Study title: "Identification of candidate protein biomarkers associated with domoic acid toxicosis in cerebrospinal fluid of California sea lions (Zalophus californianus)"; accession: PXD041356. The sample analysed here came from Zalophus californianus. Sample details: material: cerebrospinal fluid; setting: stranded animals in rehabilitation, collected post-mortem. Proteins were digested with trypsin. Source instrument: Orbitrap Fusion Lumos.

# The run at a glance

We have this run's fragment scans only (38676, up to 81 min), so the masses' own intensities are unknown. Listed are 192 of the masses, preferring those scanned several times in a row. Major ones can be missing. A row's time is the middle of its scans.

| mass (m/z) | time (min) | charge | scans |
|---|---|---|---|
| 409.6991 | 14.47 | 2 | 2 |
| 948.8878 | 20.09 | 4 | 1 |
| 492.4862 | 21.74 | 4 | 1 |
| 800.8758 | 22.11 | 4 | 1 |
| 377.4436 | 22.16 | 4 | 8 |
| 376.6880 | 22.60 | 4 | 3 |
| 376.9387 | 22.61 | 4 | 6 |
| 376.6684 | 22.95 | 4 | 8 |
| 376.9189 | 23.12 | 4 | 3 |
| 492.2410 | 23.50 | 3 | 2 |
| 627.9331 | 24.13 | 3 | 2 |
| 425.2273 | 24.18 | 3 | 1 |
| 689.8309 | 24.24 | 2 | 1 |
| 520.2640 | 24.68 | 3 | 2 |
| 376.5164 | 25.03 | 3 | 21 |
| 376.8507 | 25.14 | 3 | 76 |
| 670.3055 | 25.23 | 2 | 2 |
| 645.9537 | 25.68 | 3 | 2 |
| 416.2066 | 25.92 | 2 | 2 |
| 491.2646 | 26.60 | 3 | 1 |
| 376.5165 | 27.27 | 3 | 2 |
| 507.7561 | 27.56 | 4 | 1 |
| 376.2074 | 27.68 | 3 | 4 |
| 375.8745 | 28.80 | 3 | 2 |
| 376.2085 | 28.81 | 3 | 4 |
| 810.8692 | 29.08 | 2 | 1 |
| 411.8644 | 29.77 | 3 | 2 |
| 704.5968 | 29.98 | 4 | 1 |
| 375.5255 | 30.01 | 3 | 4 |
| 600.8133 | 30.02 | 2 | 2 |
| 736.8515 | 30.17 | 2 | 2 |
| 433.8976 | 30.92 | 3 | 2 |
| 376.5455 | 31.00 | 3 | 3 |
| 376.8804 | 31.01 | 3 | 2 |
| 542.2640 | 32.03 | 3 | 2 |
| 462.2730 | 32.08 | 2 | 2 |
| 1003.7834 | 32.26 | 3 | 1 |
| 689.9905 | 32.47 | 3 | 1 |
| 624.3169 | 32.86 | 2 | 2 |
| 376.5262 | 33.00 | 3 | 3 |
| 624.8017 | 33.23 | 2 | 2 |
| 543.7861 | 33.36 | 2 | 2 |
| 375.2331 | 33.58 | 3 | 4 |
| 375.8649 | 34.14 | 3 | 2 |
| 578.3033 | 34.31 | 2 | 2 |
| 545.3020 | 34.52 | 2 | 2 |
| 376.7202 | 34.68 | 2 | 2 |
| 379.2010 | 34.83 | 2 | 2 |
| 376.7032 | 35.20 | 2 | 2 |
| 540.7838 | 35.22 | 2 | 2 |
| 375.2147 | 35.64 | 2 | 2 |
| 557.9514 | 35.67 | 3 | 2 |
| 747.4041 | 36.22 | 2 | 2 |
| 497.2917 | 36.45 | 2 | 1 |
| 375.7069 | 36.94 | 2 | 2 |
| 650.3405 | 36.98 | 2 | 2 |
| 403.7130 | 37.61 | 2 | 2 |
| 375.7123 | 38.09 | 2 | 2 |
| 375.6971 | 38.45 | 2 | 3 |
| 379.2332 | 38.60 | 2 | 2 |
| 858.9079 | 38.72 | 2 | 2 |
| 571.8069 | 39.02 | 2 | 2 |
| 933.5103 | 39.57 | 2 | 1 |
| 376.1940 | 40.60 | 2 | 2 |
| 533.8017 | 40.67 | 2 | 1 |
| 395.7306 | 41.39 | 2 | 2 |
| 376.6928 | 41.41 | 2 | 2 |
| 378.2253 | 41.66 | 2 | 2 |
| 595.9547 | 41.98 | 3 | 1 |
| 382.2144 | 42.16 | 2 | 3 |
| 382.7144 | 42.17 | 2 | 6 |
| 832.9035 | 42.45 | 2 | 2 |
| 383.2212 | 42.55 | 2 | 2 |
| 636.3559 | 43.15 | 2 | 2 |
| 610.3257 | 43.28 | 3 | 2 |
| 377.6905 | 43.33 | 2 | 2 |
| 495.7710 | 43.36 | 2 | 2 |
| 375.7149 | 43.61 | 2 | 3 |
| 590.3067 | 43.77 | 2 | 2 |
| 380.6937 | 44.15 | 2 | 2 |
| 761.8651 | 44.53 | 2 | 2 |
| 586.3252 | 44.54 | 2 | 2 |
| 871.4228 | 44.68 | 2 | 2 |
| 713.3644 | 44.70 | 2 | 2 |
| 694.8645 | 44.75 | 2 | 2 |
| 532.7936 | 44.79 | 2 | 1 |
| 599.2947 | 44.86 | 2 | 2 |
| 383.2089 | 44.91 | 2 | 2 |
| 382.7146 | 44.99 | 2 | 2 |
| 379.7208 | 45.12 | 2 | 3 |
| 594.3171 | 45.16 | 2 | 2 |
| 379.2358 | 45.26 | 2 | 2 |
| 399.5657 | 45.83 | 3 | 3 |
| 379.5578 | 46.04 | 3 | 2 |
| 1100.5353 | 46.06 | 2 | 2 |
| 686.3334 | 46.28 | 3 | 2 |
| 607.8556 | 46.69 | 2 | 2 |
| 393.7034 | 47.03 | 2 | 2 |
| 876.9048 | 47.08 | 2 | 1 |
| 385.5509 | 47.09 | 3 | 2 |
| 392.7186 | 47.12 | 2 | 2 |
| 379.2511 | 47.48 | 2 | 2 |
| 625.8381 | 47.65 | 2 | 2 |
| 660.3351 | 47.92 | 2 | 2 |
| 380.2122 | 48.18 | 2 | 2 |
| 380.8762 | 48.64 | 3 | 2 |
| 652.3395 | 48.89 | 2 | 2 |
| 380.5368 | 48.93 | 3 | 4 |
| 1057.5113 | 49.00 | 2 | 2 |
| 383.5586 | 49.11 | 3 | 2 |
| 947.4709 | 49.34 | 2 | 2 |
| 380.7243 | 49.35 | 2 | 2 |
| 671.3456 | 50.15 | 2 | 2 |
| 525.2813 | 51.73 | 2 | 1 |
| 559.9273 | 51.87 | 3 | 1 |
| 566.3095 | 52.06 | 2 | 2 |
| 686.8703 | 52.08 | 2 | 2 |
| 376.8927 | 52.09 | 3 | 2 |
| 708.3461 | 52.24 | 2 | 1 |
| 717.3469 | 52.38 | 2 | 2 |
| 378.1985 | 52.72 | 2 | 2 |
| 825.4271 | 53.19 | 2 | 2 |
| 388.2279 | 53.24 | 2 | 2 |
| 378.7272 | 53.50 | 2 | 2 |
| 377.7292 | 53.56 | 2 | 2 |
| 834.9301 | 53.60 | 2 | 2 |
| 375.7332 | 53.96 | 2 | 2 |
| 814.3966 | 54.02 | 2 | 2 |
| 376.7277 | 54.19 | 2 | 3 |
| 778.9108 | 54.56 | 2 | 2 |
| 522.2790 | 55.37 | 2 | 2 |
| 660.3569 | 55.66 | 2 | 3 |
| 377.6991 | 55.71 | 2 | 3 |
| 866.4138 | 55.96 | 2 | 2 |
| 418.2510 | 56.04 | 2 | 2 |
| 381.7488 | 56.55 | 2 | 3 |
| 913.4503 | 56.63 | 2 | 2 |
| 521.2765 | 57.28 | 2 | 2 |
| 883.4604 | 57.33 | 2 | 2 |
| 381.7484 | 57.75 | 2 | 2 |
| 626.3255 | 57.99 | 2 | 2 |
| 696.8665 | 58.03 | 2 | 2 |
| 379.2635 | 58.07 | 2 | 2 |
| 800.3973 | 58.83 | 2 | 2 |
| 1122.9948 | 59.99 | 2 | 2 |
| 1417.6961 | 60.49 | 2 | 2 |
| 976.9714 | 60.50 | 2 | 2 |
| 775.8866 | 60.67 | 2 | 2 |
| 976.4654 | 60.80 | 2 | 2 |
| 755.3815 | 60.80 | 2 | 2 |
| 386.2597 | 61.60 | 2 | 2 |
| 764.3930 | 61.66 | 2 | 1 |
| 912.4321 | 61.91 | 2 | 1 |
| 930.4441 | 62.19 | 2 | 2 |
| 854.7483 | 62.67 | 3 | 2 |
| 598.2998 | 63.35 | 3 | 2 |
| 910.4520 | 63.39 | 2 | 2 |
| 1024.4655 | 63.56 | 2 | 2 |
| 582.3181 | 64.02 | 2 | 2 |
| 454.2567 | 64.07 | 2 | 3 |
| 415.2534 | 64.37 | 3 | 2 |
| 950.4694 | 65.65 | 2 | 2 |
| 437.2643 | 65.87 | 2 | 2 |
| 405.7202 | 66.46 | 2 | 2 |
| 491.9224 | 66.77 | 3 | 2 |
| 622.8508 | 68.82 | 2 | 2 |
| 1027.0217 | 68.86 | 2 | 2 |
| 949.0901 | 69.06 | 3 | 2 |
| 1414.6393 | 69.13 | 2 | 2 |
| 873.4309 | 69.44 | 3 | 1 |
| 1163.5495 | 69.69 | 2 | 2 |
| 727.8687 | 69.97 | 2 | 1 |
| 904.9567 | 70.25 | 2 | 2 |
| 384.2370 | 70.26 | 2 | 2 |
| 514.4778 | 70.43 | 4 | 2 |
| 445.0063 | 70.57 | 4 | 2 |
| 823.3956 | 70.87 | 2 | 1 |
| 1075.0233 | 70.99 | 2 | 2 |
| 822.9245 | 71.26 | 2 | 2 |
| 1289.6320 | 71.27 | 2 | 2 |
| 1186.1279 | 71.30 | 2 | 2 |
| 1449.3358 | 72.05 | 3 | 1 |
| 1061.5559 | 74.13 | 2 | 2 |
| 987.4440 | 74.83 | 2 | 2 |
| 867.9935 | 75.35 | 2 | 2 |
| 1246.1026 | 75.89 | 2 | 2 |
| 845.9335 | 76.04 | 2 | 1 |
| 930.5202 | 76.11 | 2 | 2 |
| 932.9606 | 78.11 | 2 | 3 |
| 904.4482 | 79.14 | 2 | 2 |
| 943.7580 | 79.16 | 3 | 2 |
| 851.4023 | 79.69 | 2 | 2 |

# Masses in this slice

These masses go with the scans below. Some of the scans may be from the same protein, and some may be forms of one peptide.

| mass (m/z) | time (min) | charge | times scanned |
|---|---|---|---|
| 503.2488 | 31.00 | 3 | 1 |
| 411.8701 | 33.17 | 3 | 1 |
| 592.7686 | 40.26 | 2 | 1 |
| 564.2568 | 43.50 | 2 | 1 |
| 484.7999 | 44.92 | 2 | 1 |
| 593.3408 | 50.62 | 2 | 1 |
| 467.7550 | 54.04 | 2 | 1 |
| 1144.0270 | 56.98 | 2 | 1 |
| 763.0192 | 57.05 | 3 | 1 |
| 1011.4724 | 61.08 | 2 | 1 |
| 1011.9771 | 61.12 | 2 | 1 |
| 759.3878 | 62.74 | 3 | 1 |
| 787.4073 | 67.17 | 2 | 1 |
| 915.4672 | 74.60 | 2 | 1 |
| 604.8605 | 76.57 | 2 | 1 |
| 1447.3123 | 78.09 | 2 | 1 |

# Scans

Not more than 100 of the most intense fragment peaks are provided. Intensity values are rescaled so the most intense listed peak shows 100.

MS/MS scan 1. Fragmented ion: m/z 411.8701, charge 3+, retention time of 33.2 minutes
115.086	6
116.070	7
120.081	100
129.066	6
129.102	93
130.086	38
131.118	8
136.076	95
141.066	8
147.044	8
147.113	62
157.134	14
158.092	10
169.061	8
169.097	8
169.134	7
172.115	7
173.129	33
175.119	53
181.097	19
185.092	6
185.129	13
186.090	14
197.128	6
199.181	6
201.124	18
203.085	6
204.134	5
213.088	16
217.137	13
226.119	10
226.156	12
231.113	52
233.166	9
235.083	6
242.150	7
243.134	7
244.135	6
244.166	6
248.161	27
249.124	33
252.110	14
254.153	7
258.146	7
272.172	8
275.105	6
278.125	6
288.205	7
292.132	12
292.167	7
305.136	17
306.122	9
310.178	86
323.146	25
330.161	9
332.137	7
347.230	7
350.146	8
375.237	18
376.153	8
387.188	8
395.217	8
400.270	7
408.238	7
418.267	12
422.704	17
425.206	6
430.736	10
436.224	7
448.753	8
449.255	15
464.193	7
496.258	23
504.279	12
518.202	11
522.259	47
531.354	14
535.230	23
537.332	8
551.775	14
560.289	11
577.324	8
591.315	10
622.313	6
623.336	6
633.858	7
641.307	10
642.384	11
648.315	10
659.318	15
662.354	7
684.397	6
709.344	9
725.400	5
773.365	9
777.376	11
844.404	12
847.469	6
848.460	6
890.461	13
Peaks accounted for: 120.081 imm. F | 129.102 y1-H2O | 130.086 y1-NH3 | 136.076 imm. Y | 147.113 y1 | 249.124 a2 | 292.167 y2-H2O | 310.178 y2 | 323.146 internal ANH | 330.161 y5^2 | 350.146 internal HPD | 376.153 internal PDY | 387.188 y6^2 | 422.704 y7^2 | 425.206 y3 | 464.193 internal NHPD | 522.259 y4 | 641.307 y5-H2O | 659.318 y5 | 773.365 y6 | 844.404 y7
Peptide matches:
1) EFIANHPDYK: secure, 99%
Protein: Glutamate--cysteine ligase (GCLC, A0A6J2DMA9)

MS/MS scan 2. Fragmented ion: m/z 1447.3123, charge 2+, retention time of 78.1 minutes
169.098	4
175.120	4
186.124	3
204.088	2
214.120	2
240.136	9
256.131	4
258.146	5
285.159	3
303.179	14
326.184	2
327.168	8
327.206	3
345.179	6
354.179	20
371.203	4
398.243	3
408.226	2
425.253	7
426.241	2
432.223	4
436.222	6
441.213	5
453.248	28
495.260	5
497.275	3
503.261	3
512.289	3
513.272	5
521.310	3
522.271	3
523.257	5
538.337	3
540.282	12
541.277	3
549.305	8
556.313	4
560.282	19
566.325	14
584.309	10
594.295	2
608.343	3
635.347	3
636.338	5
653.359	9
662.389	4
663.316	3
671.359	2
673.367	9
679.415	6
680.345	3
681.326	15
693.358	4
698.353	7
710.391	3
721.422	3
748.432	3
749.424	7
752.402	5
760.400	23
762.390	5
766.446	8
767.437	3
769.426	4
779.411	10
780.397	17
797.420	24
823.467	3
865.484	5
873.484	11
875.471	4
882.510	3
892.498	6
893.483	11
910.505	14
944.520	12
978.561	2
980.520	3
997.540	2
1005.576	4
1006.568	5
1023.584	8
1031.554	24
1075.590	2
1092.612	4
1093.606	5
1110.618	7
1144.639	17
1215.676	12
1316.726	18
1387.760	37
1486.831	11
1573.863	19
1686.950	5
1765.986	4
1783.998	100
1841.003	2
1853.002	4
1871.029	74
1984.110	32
Peaks accounted for: 169.098 internal PA | 175.120 y1 | 186.124 internal NV-CO | 214.120 internal NV | 240.136 b3-H2O | 256.131 internal SPA | 258.146 b3 | 285.159 internal ANV | 303.179 y2 | 327.168 b4-H2O | 327.206 internal NVL | 345.179 b4 | 354.179 internal PAAN | 398.243 internal ANVL | 432.223 y3 | 453.248 internal PAANV | 495.260 b6-H2O | 503.261 y4 | 513.272 b6 | 556.313 a7 | 560.282 y5 | 584.309 b7 | 673.367 y6 | 680.345 b8-H2O | 681.326 b8-NH3 | 698.353 b8 | 760.400 y7 | 769.426 a9 | 779.411 b9-H2O | 780.397 b9-NH3 | 797.420 b9 | 873.484 y8 | 882.510 a10 | 892.498 y18^2 | 893.483 b10-NH3 | 910.505 b10 | 944.520 y9 | 1005.576 b11-H2O | 1006.568 b11-NH3 | 1023.584 b11 | 1031.554 y10 | 1092.612 b12-H2O | 1093.606 b12-H2O M+1 | 1110.618 b12 | 1144.639 y11 | 1215.676 y12 | 1316.726 y13 | 1387.760 y14 | 1486.831 y15 | 1573.863 y16 | 1686.950 y17 | 1765.986 y18-H2O | 1783.998 y18 | 1871.029 y19 | 1984.110 y20
Peptide matches:
1) SGLSPAANVLLSPLSVATALSALSLGAEQR: secure, 99%
Protein: Pigment epithelium-derived factor (SERPINF1, A0A6J2FNH8)

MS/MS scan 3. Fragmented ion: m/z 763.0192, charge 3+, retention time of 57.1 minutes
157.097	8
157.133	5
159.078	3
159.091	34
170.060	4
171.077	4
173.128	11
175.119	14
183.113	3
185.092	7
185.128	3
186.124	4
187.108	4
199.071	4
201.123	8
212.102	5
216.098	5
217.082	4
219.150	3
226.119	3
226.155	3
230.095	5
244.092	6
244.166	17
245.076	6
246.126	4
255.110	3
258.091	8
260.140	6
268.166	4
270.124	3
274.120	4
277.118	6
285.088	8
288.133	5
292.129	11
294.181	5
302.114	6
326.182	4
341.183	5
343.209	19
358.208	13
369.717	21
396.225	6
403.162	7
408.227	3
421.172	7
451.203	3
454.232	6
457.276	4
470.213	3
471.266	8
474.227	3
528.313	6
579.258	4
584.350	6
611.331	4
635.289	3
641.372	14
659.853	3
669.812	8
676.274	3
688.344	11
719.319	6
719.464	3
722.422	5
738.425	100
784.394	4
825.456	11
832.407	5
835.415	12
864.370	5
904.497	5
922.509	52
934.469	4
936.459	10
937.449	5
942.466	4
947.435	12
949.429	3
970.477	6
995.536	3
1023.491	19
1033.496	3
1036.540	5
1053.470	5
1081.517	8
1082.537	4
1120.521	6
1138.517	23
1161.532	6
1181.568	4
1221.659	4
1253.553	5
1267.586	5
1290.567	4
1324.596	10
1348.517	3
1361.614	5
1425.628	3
Peaks accounted for: 157.097 internal PS-CO | 159.091 imm. W | 175.119 y1 | 185.092 internal PS | 212.102 internal NP | 216.098 internal TN | 217.082 internal ED-CO | 226.119 internal QP | 244.092 internal NE | 245.076 internal ED | 268.166 internal PGL | 274.120 b3-H2O | 277.118 internal FE | 292.129 b3 | 326.182 y3-NH3 | 343.209 y3 | 369.717 y7^2 | 396.225 internal PGLQ | 403.162 b4-H2O | 421.172 b4 | 471.266 y4 | 584.350 y5 | 641.372 y6 | 738.425 y7 | 825.456 y8 | 904.497 y9-H2O | 922.509 y9 | 1348.517 b13-NH3
Peptide matches:
1) SGFEWNEDGAGTNPSPGLQPAR: secure, 99%
Protein: Pigment epithelium-derived factor (SERPINF1, A0A6J2FNH8)
Probable second peptide in the scan: VTWDSTFC[Carbamidomethyl]AVNPK/2 at m/z 762.86, with 201.123 b2 | 244.166 y2 | 358.208 y3 | 457.276 y4 | 528.313 y5 | 688.344 y6 | 835.415 y7 | 936.459 y8 | 1023.491 y9 | 1138.517 y10 | 1324.596 y11

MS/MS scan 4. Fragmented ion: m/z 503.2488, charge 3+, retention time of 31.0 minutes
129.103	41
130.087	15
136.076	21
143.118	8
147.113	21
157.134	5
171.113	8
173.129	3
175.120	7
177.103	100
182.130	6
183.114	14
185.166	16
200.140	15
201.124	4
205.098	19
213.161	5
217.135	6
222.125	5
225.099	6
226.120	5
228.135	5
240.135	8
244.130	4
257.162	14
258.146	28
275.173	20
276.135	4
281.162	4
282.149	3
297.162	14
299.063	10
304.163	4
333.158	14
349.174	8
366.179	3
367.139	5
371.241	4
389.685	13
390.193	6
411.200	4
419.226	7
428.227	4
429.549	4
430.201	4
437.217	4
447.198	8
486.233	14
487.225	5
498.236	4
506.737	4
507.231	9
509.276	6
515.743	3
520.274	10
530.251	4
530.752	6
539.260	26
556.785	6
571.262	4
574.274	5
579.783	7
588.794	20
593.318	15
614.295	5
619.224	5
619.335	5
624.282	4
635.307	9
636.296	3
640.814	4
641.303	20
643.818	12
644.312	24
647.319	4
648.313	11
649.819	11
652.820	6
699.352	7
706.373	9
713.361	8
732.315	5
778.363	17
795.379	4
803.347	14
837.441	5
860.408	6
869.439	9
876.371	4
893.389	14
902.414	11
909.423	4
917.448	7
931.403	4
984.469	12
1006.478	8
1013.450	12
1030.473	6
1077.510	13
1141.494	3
Peaks accounted for: 129.103 y1-H2O | 130.087 y1-NH3 | 136.076 imm. Y | 147.113 y1 | 177.103 b4-H2O^2 | 240.135 b3-NH3 | 244.130 y2-H2O | 257.162 b3 | 349.174 y3 | 389.685 b8-NH3^2 | 411.200 b5-NH3 | 428.227 b5 | 486.233 y4 | 648.313 b7 | 713.361 y6 | 778.363 b8-NH3 | 795.379 b8 | 909.423 b9 | 917.448 y8
Peptide matches:
1) KGANGYGFNLHSDK: secure, 98%
Protein: Na(+)/H(+) exchange regulatory cofactor NHE-RF (SLC9A3R1, A0A6P9FF83)
Probable second peptide in the scan: GFQVALDHHNDQK/3 at m/z 503.58, with 205.098 b2 | 275.173 y2 | 333.158 b3 | 641.303 y5 | 893.389 y7 | 1006.478 y8 | 1077.510 y9

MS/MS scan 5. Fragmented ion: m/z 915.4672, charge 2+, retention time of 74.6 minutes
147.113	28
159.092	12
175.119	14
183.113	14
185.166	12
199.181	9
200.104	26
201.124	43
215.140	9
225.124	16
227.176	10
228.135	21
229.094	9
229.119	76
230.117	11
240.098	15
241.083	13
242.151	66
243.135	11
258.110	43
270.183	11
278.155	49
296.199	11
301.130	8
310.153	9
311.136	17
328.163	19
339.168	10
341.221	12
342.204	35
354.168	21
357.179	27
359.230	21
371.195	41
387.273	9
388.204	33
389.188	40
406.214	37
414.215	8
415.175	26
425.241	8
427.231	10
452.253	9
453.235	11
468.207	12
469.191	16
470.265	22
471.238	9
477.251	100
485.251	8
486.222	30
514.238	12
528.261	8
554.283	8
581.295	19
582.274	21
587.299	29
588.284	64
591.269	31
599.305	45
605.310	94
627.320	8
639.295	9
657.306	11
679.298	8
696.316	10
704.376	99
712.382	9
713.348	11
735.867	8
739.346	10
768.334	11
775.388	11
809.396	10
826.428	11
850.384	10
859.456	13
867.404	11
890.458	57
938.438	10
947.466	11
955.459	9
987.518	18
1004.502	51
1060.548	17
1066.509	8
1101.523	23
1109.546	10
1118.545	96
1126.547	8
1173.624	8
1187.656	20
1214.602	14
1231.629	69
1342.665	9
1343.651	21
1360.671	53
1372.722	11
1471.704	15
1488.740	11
Peaks accounted for: 147.113 y1 | 159.092 imm. W | 200.104 internal QA | 201.124 a2 | 215.140 internal EL-CO | 225.124 internal EL-H2O | 228.135 internal LN | 229.094 internal NN | 229.119 b2 | 230.117 internal QE-CO | 240.098 internal QE-H2O | 242.151 internal LQ | 243.135 internal EL | 258.110 internal QE | 278.155 y2 | 301.130 internal NW | 328.163 internal QAQ | 342.204 b3 | 357.179 internal DLQ | 371.195 internal LQE | 388.204 y3-H2O | 389.188 y3-NH3 | 406.214 y3 | 414.215 internal WVQ | 415.175 internal NNW | 427.231 internal VQAQ | 452.253 b4-H2O | 453.235 b4-NH3 | 470.265 b4 | 477.251 y4 | 485.251 internal WVQA | 486.222 internal DLQE | 528.261 internal LNNW | 581.295 b5-H2O | 582.274 b5-NH3 | 588.284 y5-NH3 | 599.305 b5 | 605.310 y5 | 704.376 y6 | 735.867 y12-H2O^2 | 826.428 b7 | 890.458 y7 | 1004.502 y8 | 1101.523 y9-NH3 | 1118.545 y9 | 1126.547 b9 | 1214.602 y10-NH3 | 1231.629 y10 | 1342.665 y11-H2O | 1343.651 y11-NH3 | 1360.671 y11 | 1471.704 y12-NH3 | 1488.740 y12
Peptide matches:
1) LDLQELNNWVQAQMK: secure, 99%
Protein: Pigment epithelium-derived factor (SERPINF1, A0A6J2FNH8)

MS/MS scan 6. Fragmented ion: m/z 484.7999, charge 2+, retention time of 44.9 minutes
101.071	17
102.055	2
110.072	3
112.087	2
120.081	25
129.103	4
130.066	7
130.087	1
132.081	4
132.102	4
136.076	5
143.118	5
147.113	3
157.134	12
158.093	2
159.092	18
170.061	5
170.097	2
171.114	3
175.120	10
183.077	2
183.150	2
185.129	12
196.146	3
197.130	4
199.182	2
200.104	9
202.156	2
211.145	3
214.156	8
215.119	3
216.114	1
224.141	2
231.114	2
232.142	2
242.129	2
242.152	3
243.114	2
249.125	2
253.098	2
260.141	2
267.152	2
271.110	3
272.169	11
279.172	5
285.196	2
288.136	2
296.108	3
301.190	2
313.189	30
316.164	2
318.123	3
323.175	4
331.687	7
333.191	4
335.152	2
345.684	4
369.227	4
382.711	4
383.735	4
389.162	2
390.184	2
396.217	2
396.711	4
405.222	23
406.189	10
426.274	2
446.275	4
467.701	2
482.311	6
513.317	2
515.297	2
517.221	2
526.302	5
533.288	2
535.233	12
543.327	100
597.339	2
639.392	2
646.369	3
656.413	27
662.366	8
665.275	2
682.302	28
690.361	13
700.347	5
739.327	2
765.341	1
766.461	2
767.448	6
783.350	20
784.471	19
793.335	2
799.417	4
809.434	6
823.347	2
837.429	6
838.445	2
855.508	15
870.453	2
Peaks accounted for: 101.071 imm. Q | 112.087 imm. R-NH3 | 157.134 a2 | 158.093 y1-NH3 | 175.120 y1 | 183.150 internal LP-CO | 185.129 b2 | 200.104 internal AQ | 211.145 internal LP | 214.156 internal QL-CO | 232.142 y2 | 242.152 internal QL | 272.169 y5^2 | 285.196 a3 | 313.189 b3 | 316.164 y3-NH3 | 333.191 y3 | 383.735 y7-H2O^2 | 426.274 b4 | 446.275 y4 | 526.302 y5-NH3 | 543.327 y5 | 639.392 y6-NH3 | 656.413 y6 | 766.461 y7-H2O | 767.448 y7-NH3 | 784.471 y7 | 855.508 y8
Peptide matches:
1) IAQLPLTGR: secure, 99%
Protein: Pigment epithelium-derived factor (SERPINF1, A0A6J2FNH8)
Probable second peptide in the scan: WTFEAC[Carbamidomethyl]R/2 at m/z 485.22, with 288.136 b2 | 335.152 y2 | 406.189 y3 | 535.233 y4 | 682.302 y5 | 783.350 y6

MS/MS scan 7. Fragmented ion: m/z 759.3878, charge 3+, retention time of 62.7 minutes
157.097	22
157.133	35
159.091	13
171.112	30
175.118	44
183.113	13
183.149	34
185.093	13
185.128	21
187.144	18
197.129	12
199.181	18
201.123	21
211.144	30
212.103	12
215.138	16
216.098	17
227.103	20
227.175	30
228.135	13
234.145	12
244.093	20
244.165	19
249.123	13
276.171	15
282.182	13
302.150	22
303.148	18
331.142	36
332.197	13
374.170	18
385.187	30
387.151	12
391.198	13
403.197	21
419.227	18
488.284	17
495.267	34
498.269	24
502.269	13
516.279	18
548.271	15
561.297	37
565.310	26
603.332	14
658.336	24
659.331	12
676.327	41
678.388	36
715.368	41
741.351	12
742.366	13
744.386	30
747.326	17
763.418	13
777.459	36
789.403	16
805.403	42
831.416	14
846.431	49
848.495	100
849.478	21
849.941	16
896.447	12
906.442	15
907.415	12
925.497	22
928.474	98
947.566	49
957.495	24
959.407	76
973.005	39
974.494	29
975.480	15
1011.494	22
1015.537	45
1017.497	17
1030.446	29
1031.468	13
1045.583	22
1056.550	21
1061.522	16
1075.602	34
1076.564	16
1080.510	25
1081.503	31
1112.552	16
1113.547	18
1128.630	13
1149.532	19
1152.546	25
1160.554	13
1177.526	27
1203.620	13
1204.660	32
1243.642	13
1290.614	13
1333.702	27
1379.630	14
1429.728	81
Peaks accounted for: 171.112 b2 | 216.098 internal GAS | 234.145 y2 | 244.093 internal EGG | 302.150 internal PGF | 303.148 a3 | 331.142 b3 | 374.170 internal PEF | 403.197 internal PGFT | 419.227 y5 | 516.279 internal PGFTL | 548.271 y6 | 658.336 y13-NH3^2 | 715.368 y14^2 | 744.386 y8 | 831.416 y9 | 846.431 b8 | 928.474 y10 | 973.005 y19^2 | 1056.550 y11 | 1203.620 y12 | 1429.728 y14
Peptide matches:
1) LGC[Carbamidomethyl]PGFTLPEFKPSPVEGGASK as its M+1 isotope: secure, 99%
Protein: Glutamate--cysteine ligase (GCLC, A0A6J2DMA9)

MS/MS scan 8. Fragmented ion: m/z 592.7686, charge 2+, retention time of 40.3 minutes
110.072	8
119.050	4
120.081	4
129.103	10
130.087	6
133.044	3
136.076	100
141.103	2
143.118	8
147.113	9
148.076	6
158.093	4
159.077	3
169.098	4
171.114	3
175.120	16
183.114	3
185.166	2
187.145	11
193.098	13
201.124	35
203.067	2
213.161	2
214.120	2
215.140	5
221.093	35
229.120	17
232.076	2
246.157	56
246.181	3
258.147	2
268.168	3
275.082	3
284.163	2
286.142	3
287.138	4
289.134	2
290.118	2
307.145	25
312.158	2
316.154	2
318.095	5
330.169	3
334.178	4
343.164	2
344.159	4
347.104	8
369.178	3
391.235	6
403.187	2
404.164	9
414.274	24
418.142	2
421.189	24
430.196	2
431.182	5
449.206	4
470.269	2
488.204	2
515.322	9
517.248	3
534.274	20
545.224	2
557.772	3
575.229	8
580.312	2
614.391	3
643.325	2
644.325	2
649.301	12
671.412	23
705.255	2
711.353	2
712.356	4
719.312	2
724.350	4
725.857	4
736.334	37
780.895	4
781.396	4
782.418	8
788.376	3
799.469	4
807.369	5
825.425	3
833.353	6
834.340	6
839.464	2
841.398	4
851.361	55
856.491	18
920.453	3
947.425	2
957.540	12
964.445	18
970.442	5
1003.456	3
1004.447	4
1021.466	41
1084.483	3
Peaks accounted for: 129.103 y1-H2O | 130.087 y1-NH3 | 133.044 imm. C(cam) | 136.076 imm. Y | 143.118 internal GL-CO | 147.113 y1 | 171.114 internal GL | 193.098 a2 | 203.067 internal DS | 221.093 b2 | 275.082 internal NC[Carbamidomethyl] | 286.142 internal GLD | 289.134 y2-H2O | 290.118 y2-NH3 | 307.145 y2 | 316.154 internal LDS | 318.095 internal DSD | 334.178 b3 | 343.164 internal DLN | 404.164 y3-NH3 | 421.189 y3 | 430.196 internal SDLN | 431.182 internal LDSD | 449.206 b4 | 517.248 y4-NH3 | 534.274 y4 | 649.301 y5 | 719.312 y6-NH3 | 736.334 y6 | 833.353 y7-H2O | 834.340 y7-NH3 | 851.361 y7 | 947.425 y8-NH3 | 964.445 y8 | 1003.456 y9-H2O | 1004.447 y9-NH3 | 1021.466 y9
Peptide matches:
1) YGLDSDLNC[Carbamidomethyl]K: secure, 99%
Protein: Pigment epithelium-derived factor (SERPINF1, A0A6J2FNH8)
Probable second peptide in the scan: DLTGQGVTPAVK/2 at m/z 593.33, with 229.120 b2 | 246.181 y2 | 330.169 b3 | 414.274 y4 | 515.322 y5 | 614.391 y6 | 671.412 y7 | 799.469 y8 | 856.491 y9 | 957.540 y10

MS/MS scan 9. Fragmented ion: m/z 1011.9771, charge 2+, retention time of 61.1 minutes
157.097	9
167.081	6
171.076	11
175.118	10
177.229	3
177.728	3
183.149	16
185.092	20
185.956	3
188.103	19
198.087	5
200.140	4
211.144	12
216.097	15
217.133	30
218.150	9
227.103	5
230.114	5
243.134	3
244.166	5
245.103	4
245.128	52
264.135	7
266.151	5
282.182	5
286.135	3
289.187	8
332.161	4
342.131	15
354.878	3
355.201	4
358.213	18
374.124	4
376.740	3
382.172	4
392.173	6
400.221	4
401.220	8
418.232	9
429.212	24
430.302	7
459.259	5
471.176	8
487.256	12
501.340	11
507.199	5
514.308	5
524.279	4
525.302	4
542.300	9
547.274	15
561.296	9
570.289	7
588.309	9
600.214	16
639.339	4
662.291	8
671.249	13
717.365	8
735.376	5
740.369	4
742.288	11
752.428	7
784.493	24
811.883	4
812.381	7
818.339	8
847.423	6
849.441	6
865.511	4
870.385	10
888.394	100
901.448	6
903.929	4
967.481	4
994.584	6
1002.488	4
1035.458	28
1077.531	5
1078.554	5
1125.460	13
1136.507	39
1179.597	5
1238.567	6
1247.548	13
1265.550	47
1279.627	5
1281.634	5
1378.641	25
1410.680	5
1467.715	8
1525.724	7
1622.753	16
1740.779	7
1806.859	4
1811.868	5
Peaks accounted for: 188.103 a2 | 198.087 b2-H2O | 200.140 y2-H2O | 216.097 b2 | 218.150 y2 | 289.187 y3 | 332.161 internal SPF | 342.131 internal PED | 358.213 internal PFI | 382.172 b4-H2O | 400.221 y4-H2O | 418.232 y4 | 429.212 internal PSPF | 487.256 internal PFIE | 542.300 internal PSPFI | 547.274 y5 | 600.214 internal PEDEE | 662.291 y6 | 671.249 internal PEDEEA | 740.369 b7-NH3 | 811.883 y14^2 | 812.381 y14^2 M+1 | 870.385 y8-H2O | 888.394 y8 | 903.929 y16^2 | 1035.458 y9 | 1136.507 y10 | 1247.548 y11-H2O | 1265.550 y11 | 1378.641 y12 | 1525.724 y13 | 1622.753 y14 | 1806.859 y16
Peptide matches:
1) NTPSPFIETFPEDEEAAK as its M+1 isotope: secure, 99%
Protein: Glutamate--cysteine ligase (GCLC, A0A6J2DMA9)

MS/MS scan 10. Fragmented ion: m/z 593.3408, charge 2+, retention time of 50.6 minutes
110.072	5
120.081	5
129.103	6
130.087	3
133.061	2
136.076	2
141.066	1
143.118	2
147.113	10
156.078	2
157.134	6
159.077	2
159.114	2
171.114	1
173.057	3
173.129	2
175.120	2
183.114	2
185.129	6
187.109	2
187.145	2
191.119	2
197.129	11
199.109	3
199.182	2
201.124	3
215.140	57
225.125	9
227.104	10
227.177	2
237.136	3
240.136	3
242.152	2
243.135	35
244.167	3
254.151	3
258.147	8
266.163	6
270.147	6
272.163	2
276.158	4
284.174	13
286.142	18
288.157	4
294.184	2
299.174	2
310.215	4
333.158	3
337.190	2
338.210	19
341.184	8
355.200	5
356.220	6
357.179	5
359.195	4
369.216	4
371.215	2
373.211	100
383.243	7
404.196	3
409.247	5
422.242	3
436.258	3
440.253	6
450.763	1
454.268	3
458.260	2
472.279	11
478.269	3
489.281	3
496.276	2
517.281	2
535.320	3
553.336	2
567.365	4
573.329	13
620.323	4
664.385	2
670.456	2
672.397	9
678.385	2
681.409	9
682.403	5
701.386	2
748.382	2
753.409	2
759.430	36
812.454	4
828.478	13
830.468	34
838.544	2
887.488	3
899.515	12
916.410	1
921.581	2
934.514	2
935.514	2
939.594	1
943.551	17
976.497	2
Peaks accounted for: 129.103 y1-H2O | 130.087 y1-NH3 | 141.066 internal AS-H2O | 147.113 y1 | 157.134 internal LA-CO | 159.077 internal AS | 159.114 internal SV-CO | 173.129 internal VT-CO | 183.114 internal VT-H2O | 185.129 internal LA | 187.109 internal SV | 197.129 internal VP | 199.109 internal PE-CO | 199.182 internal LL-CO | 201.124 internal VT | 215.140 a2 | 225.125 b2-H2O | 227.104 internal PE | 227.177 internal LL | 243.135 b2 | 254.151 internal LAS-H2O | 258.147 y2-H2O | 270.147 internal SVT-H2O | 272.163 internal LAS | 276.158 y2 | 288.157 internal SVT | 338.210 b3-H2O | 355.200 y3-H2O | 356.220 b3 | 359.195 internal ASVT | 371.215 y7-H2O^2 | 373.211 y3 | 409.247 b4-H2O | 454.268 y4-H2O | 472.279 y4 | 496.276 b5-H2O | 573.329 y5 | 672.397 y6 | 759.430 y7 | 812.454 y8-H2O | 830.468 y8 | 943.551 y9
Peptide matches:
1) ELLASVTVPEK: secure, 99%
Protein: Pigment epithelium-derived factor (SERPINF1, A0A6J2FNH8)
Probable second peptide in the scan: DGLAFNAIVHK/2 at m/z 592.83, with 173.057 b2 | 284.174 y2 | 286.142 b3 | 357.179 b4 | 383.243 y3 | 567.365 y5 | 681.409 y6 | 828.478 y7 | 899.515 y8

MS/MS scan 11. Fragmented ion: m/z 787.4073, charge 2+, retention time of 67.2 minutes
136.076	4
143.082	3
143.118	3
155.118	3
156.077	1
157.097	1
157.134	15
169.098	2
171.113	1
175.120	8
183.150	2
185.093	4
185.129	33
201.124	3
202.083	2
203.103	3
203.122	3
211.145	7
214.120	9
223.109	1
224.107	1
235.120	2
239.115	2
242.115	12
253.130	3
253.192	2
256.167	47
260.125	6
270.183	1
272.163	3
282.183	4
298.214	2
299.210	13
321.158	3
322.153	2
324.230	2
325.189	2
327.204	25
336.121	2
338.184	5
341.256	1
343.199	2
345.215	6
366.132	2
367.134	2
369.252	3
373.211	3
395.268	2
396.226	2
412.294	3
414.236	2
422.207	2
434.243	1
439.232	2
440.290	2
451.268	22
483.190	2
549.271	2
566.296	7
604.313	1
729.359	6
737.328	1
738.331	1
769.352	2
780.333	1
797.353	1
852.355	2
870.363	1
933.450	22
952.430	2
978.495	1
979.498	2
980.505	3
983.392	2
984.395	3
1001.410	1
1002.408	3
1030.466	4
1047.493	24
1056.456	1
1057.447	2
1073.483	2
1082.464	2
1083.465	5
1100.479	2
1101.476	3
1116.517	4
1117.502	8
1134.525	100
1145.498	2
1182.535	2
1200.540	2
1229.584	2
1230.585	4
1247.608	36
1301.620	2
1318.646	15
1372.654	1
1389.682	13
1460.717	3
Peaks accounted for: 136.076 imm. Y | 143.082 internal AA | 157.134 a2 | 175.120 y1 | 185.129 b2 | 201.124 internal IS | 202.083 internal SN | 214.120 internal AAA | 256.167 b3 | 272.163 internal AIS | 299.210 a4 | 321.158 y2-NH3 | 327.204 b4 | 336.121 internal GYD | 338.184 y2 | 343.199 internal AAIS | 412.294 a5 | 434.243 y3-NH3 | 440.290 b5 | 451.268 y3 | 483.190 internal FGYD | 549.271 y4-NH3 | 566.296 y4 | 729.359 y5 | 769.352 y6-NH3 | 933.450 y7 | 1030.466 y8-NH3 | 1047.493 y8 | 1116.517 y9-H2O | 1117.502 y9-NH3 | 1134.525 y9 | 1230.585 y10-NH3 | 1247.608 y10 | 1301.620 y11-NH3 | 1318.646 y11 | 1372.654 y12-NH3 | 1389.682 y12 | 1460.717 y13
Peptide matches:
1) LAAAISNFGYDLYR: secure, 99%
Protein: Pigment epithelium-derived factor (SERPINF1, A0A6J2FNH8)

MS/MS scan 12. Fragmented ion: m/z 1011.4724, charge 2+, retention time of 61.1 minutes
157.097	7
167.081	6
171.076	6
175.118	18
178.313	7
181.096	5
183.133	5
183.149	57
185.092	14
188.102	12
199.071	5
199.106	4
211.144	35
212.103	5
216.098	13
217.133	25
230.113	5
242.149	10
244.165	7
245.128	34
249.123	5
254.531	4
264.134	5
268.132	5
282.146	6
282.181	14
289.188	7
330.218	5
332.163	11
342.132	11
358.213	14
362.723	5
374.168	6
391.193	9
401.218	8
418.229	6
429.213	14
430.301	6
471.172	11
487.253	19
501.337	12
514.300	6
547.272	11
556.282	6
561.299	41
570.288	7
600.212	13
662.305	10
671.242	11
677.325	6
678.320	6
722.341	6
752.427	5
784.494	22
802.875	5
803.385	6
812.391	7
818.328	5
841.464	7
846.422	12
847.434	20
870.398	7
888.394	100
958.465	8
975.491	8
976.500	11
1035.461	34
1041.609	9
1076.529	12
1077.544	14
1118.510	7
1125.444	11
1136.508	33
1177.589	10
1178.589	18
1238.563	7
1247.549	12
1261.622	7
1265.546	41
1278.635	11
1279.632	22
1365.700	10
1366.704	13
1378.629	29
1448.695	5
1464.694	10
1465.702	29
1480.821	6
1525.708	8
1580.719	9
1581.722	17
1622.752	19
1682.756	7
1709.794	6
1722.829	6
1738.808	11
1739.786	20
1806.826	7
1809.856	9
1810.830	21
Peaks accounted for: 188.102 a2 | 199.071 b2-NH3 | 216.098 b2 | 264.134 internal PSP-H2O | 282.146 internal PSP | 289.188 y3 | 332.163 internal SPF | 342.132 internal PED | 358.213 internal PFI | 374.168 internal FPE | 418.229 y4 | 429.213 internal PSPF | 471.172 internal PEDE | 487.253 internal PFIE | 547.272 y5 | 600.212 internal PEDEE | 662.305 y6 | 802.875 y14-H2O^2 | 870.398 y8-H2O | 888.394 y8 | 1035.461 y9 | 1118.510 y10-H2O | 1136.508 y10 | 1247.549 y11-H2O | 1265.546 y11 | 1378.629 y12 | 1525.708 y13 | 1622.752 y14 | 1709.794 y15 | 1806.826 y16
Peptide matches:
1) NTPSPFIETFPEDEEAAK: secure, 99%
Protein: Glutamate--cysteine ligase (GCLC, A0A6J2DMA9)

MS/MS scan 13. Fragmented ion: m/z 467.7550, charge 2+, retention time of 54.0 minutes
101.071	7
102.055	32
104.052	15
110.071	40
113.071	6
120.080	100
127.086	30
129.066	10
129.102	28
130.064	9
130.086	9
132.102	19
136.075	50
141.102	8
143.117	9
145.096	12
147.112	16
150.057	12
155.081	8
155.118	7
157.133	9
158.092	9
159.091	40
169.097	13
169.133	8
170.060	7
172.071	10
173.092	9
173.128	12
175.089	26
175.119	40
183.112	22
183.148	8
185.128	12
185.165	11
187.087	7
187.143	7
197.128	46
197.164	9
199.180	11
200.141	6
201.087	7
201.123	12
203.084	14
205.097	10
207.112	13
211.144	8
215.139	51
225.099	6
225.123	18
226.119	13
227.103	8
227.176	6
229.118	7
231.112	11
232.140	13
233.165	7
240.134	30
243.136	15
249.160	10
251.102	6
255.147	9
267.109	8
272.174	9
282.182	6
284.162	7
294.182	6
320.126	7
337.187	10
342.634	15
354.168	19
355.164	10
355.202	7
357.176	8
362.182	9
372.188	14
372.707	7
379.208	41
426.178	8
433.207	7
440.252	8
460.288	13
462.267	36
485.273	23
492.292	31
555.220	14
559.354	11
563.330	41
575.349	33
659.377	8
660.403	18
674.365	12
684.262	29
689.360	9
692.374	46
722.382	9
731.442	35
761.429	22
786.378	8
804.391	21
Peaks accounted for: 102.055 a1 | 120.080 imm. F | 158.092 y1-NH3 | 175.119 y1 | 215.139 a2 | 225.123 b2-H2O | 232.140 y2 | 243.136 b2 | 354.168 b3-H2O | 362.182 y3-NH3 | 379.208 y3 | 492.292 y4 | 563.330 y5 | 674.365 y6-H2O | 692.374 y6
Peptide matches:
1) ELEAIFGR: probable, 90%
2) KNELFGNL: outside chance, 5%

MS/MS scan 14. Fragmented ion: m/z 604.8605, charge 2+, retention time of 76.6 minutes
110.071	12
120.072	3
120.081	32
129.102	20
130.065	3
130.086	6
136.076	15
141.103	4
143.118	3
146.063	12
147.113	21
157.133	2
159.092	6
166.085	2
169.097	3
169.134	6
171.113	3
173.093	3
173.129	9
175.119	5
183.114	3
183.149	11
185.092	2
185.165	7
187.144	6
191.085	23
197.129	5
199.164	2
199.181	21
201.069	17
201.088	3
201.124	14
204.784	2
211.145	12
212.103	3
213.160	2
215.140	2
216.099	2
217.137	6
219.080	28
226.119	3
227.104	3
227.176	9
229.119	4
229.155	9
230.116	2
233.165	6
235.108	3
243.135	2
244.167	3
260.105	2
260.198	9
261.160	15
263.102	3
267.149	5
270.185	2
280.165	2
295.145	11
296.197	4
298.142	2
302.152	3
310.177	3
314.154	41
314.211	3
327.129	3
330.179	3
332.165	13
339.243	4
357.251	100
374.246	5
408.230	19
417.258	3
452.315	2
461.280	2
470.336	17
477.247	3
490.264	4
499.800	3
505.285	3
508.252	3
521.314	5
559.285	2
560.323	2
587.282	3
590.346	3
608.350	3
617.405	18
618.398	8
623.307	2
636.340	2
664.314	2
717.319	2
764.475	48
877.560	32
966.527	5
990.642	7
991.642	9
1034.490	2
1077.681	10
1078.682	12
Peaks accounted for: 120.081 imm. F | 129.102 y1-H2O | 130.086 y1-NH3 | 147.113 y1 | 173.129 internal SI-CO | 183.114 internal SI-H2O | 183.149 internal LP-CO | 191.085 a2 | 199.181 internal II-CO | 201.069 b2-H2O | 201.124 internal SI | 211.145 internal LP | 219.080 b2 | 227.176 internal II | 233.165 internal IF-CO | 260.198 y2 | 261.160 internal IF | 267.149 internal FF-CO | 295.145 internal FF | 296.197 internal SII-H2O | 314.154 b3-H2O | 314.211 internal SII | 332.165 b3 | 339.243 y3-H2O | 357.251 y3 | 374.246 internal IIF | 408.230 internal IFF | 461.280 internal SIIF | 470.336 y4 | 505.285 internal FFLP | 521.314 internal IIFF | 617.405 y5 | 764.475 y6 | 877.560 y7 | 990.642 y8 | 1077.681 y9 | 1078.682 y9 M+1
Peptide matches:
1) MSIIFFLPLK: secure, 99%
Protein: Pigment epithelium-derived factor (SERPINF1, A0A6J2FNH8)

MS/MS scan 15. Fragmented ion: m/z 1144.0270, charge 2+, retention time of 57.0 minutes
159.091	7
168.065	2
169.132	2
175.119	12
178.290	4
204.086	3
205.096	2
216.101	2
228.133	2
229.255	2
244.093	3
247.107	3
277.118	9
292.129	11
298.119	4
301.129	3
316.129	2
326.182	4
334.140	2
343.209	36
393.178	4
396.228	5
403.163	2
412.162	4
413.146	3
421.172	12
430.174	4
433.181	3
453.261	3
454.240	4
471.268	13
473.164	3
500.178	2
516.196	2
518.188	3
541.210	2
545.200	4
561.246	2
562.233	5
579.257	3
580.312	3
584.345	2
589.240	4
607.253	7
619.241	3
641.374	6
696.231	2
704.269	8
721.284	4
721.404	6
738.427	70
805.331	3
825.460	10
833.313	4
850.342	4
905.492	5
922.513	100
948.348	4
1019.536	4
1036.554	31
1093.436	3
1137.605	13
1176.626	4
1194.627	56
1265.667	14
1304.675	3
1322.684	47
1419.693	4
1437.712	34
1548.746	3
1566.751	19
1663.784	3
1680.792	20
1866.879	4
The same neutral mass as scan 3, at another charge and at about the same time. Recurring here: scan 3's b4, y1, y3, y4, y6, y7, y8 and y9.
Peaks accounted for: 159.091 imm. W | 175.119 y1 | 205.096 internal GF | 244.093 internal NE | 277.118 internal FE | 292.129 b3 | 298.119 internal EW-H2O | 301.129 internal WN | 316.129 internal EW | 326.182 y3-NH3 | 334.140 internal GFE | 343.209 y3 | 393.178 a4 | 396.228 internal PGLQ | 403.163 b4-H2O | 412.162 internal EWN-H2O | 421.172 b4 | 430.174 internal EWN | 453.261 y4-H2O | 454.240 y4-NH3 | 471.268 y4 | 545.200 internal WNED | 579.257 a5 | 580.312 internal PSPGLQ | 589.240 b5-H2O | 607.253 b5 | 641.374 y6 | 704.269 b6-NH3 | 721.404 y7-NH3 | 738.427 y7 | 825.460 y8 | 833.313 b7-NH3 | 850.342 b7 | 905.492 y9-NH3 | 922.513 y9 | 948.348 b8-NH3 | 1019.536 y10-NH3 | 1036.554 y10 | 1137.605 y11 | 1176.626 y12-H2O | 1194.627 y12 | 1265.667 y13 | 1304.675 y14-H2O | 1322.684 y14 | 1419.693 y15-H2O | 1437.712 y15 | 1548.746 y16-H2O | 1566.751 y16 | 1663.784 y17-NH3 | 1680.792 y17 | 1866.879 y18
Peptide matches:
1) SGFEWNEDGAGTNPSPGLQPAR: secure, 99%
Protein: Pigment epithelium-derived factor (SERPINF1, A0A6J2FNH8)

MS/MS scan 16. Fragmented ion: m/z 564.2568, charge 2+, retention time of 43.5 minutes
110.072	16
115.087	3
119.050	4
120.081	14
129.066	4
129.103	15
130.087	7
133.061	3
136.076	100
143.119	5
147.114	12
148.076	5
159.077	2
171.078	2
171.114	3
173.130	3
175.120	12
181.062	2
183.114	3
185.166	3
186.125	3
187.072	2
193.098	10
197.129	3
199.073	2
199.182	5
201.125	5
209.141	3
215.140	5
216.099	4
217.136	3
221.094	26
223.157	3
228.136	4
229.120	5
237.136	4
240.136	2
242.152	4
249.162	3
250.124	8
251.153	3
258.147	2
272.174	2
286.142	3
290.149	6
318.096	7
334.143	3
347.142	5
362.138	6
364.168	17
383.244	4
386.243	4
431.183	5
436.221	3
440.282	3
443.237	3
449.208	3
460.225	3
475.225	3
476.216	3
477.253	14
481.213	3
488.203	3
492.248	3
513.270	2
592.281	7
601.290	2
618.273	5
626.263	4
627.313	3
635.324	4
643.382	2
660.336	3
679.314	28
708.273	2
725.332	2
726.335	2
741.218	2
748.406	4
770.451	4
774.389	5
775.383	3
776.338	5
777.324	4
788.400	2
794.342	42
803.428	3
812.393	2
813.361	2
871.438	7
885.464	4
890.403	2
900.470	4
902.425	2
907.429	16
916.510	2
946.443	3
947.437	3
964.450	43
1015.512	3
Against scan 8, this peptide measures about 57.02 Da lighter. The peaks in common include that scan's b2, b4 and y1. Shifted by that mass: that scan's y2 to 250.124, y3 to 364.168, y4 to 477.253, y5 to 592.281, y6 to 679.314.
Peaks accounted for: 129.103 y1-H2O | 130.087 y1-NH3 | 136.076 imm. Y | 143.119 internal GL-CO | 147.114 y1 | 171.114 internal GL | 193.098 a2 | 201.125 internal LD-CO | 221.094 b2 | 228.136 internal LN | 229.120 internal LD | 250.124 y2 | 286.142 internal GLD | 318.096 internal DSD | 347.142 y3-NH3 | 364.168 y3 | 431.183 internal LDSD | 449.208 b4 | 460.225 y4-NH3 | 477.253 y4 | 592.281 y5 | 679.314 y6 | 776.338 y7-H2O | 794.342 y7 | 890.403 y8-NH3 | 907.429 y8 | 946.443 y9-H2O | 964.450 y9
Peptide matches:
1) YGLDSDLNCK: secure, 99%
Protein: Pigment epithelium-derived factor (SERPINF1, A0A6J2FNH8)

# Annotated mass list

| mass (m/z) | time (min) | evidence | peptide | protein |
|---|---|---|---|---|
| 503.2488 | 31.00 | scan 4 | KGANGYGFNLHSDK | SLC9A3R1 |
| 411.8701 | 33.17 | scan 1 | EFIANHPDYK | GCLC |
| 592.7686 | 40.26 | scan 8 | YGLDSDLNC[Carbamidomethyl]K | SERPINF1 |
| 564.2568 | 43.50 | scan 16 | YGLDSDLNCK | SERPINF1 |
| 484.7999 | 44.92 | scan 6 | IAQLPLTGR | SERPINF1 |
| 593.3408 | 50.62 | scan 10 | ELLASVTVPEK | SERPINF1 |
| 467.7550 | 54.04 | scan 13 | ELEAIFGR | - |
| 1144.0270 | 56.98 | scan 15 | SGFEWNEDGAGTNPSPGLQPAR | SERPINF1 |
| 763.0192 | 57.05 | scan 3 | SGFEWNEDGAGTNPSPGLQPAR | SERPINF1 |
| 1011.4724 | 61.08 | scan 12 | NTPSPFIETFPEDEEAAK | GCLC |
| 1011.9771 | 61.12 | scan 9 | NTPSPFIETFPEDEEAAK as its M+1 isotope | GCLC |
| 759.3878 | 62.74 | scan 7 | LGC[Carbamidomethyl]PGFTLPEFKPSPVEGGASK as its M+1 isotope | GCLC |
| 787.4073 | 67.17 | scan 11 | LAAAISNFGYDLYR | SERPINF1 |
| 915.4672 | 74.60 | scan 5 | LDLQELNNWVQAQMK | SERPINF1 |
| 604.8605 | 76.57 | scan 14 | MSIIFFLPLK | SERPINF1 |
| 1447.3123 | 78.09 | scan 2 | SGLSPAANVLLSPLSVATALSALSLGAEQR | SERPINF1 |

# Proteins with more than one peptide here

- Scans 1, 7, 9 and 12: 3 peptides of Glutamate--cysteine ligase (GCLC, A0A6J2DMA9). These scans cover residues 150-171, 212-229 and 579-588 of its 637 residues.
- Scans 2, 3, 5, 6, 8, 10, 11, 14, 15 and 16: 8 peptides of Pigment epithelium-derived factor (SERPINF1, A0A6J2FNH8). These scans cover residues 54-67, 70-99, 124-134, 175-189, 253-281 and 360-381 of its 418 residues.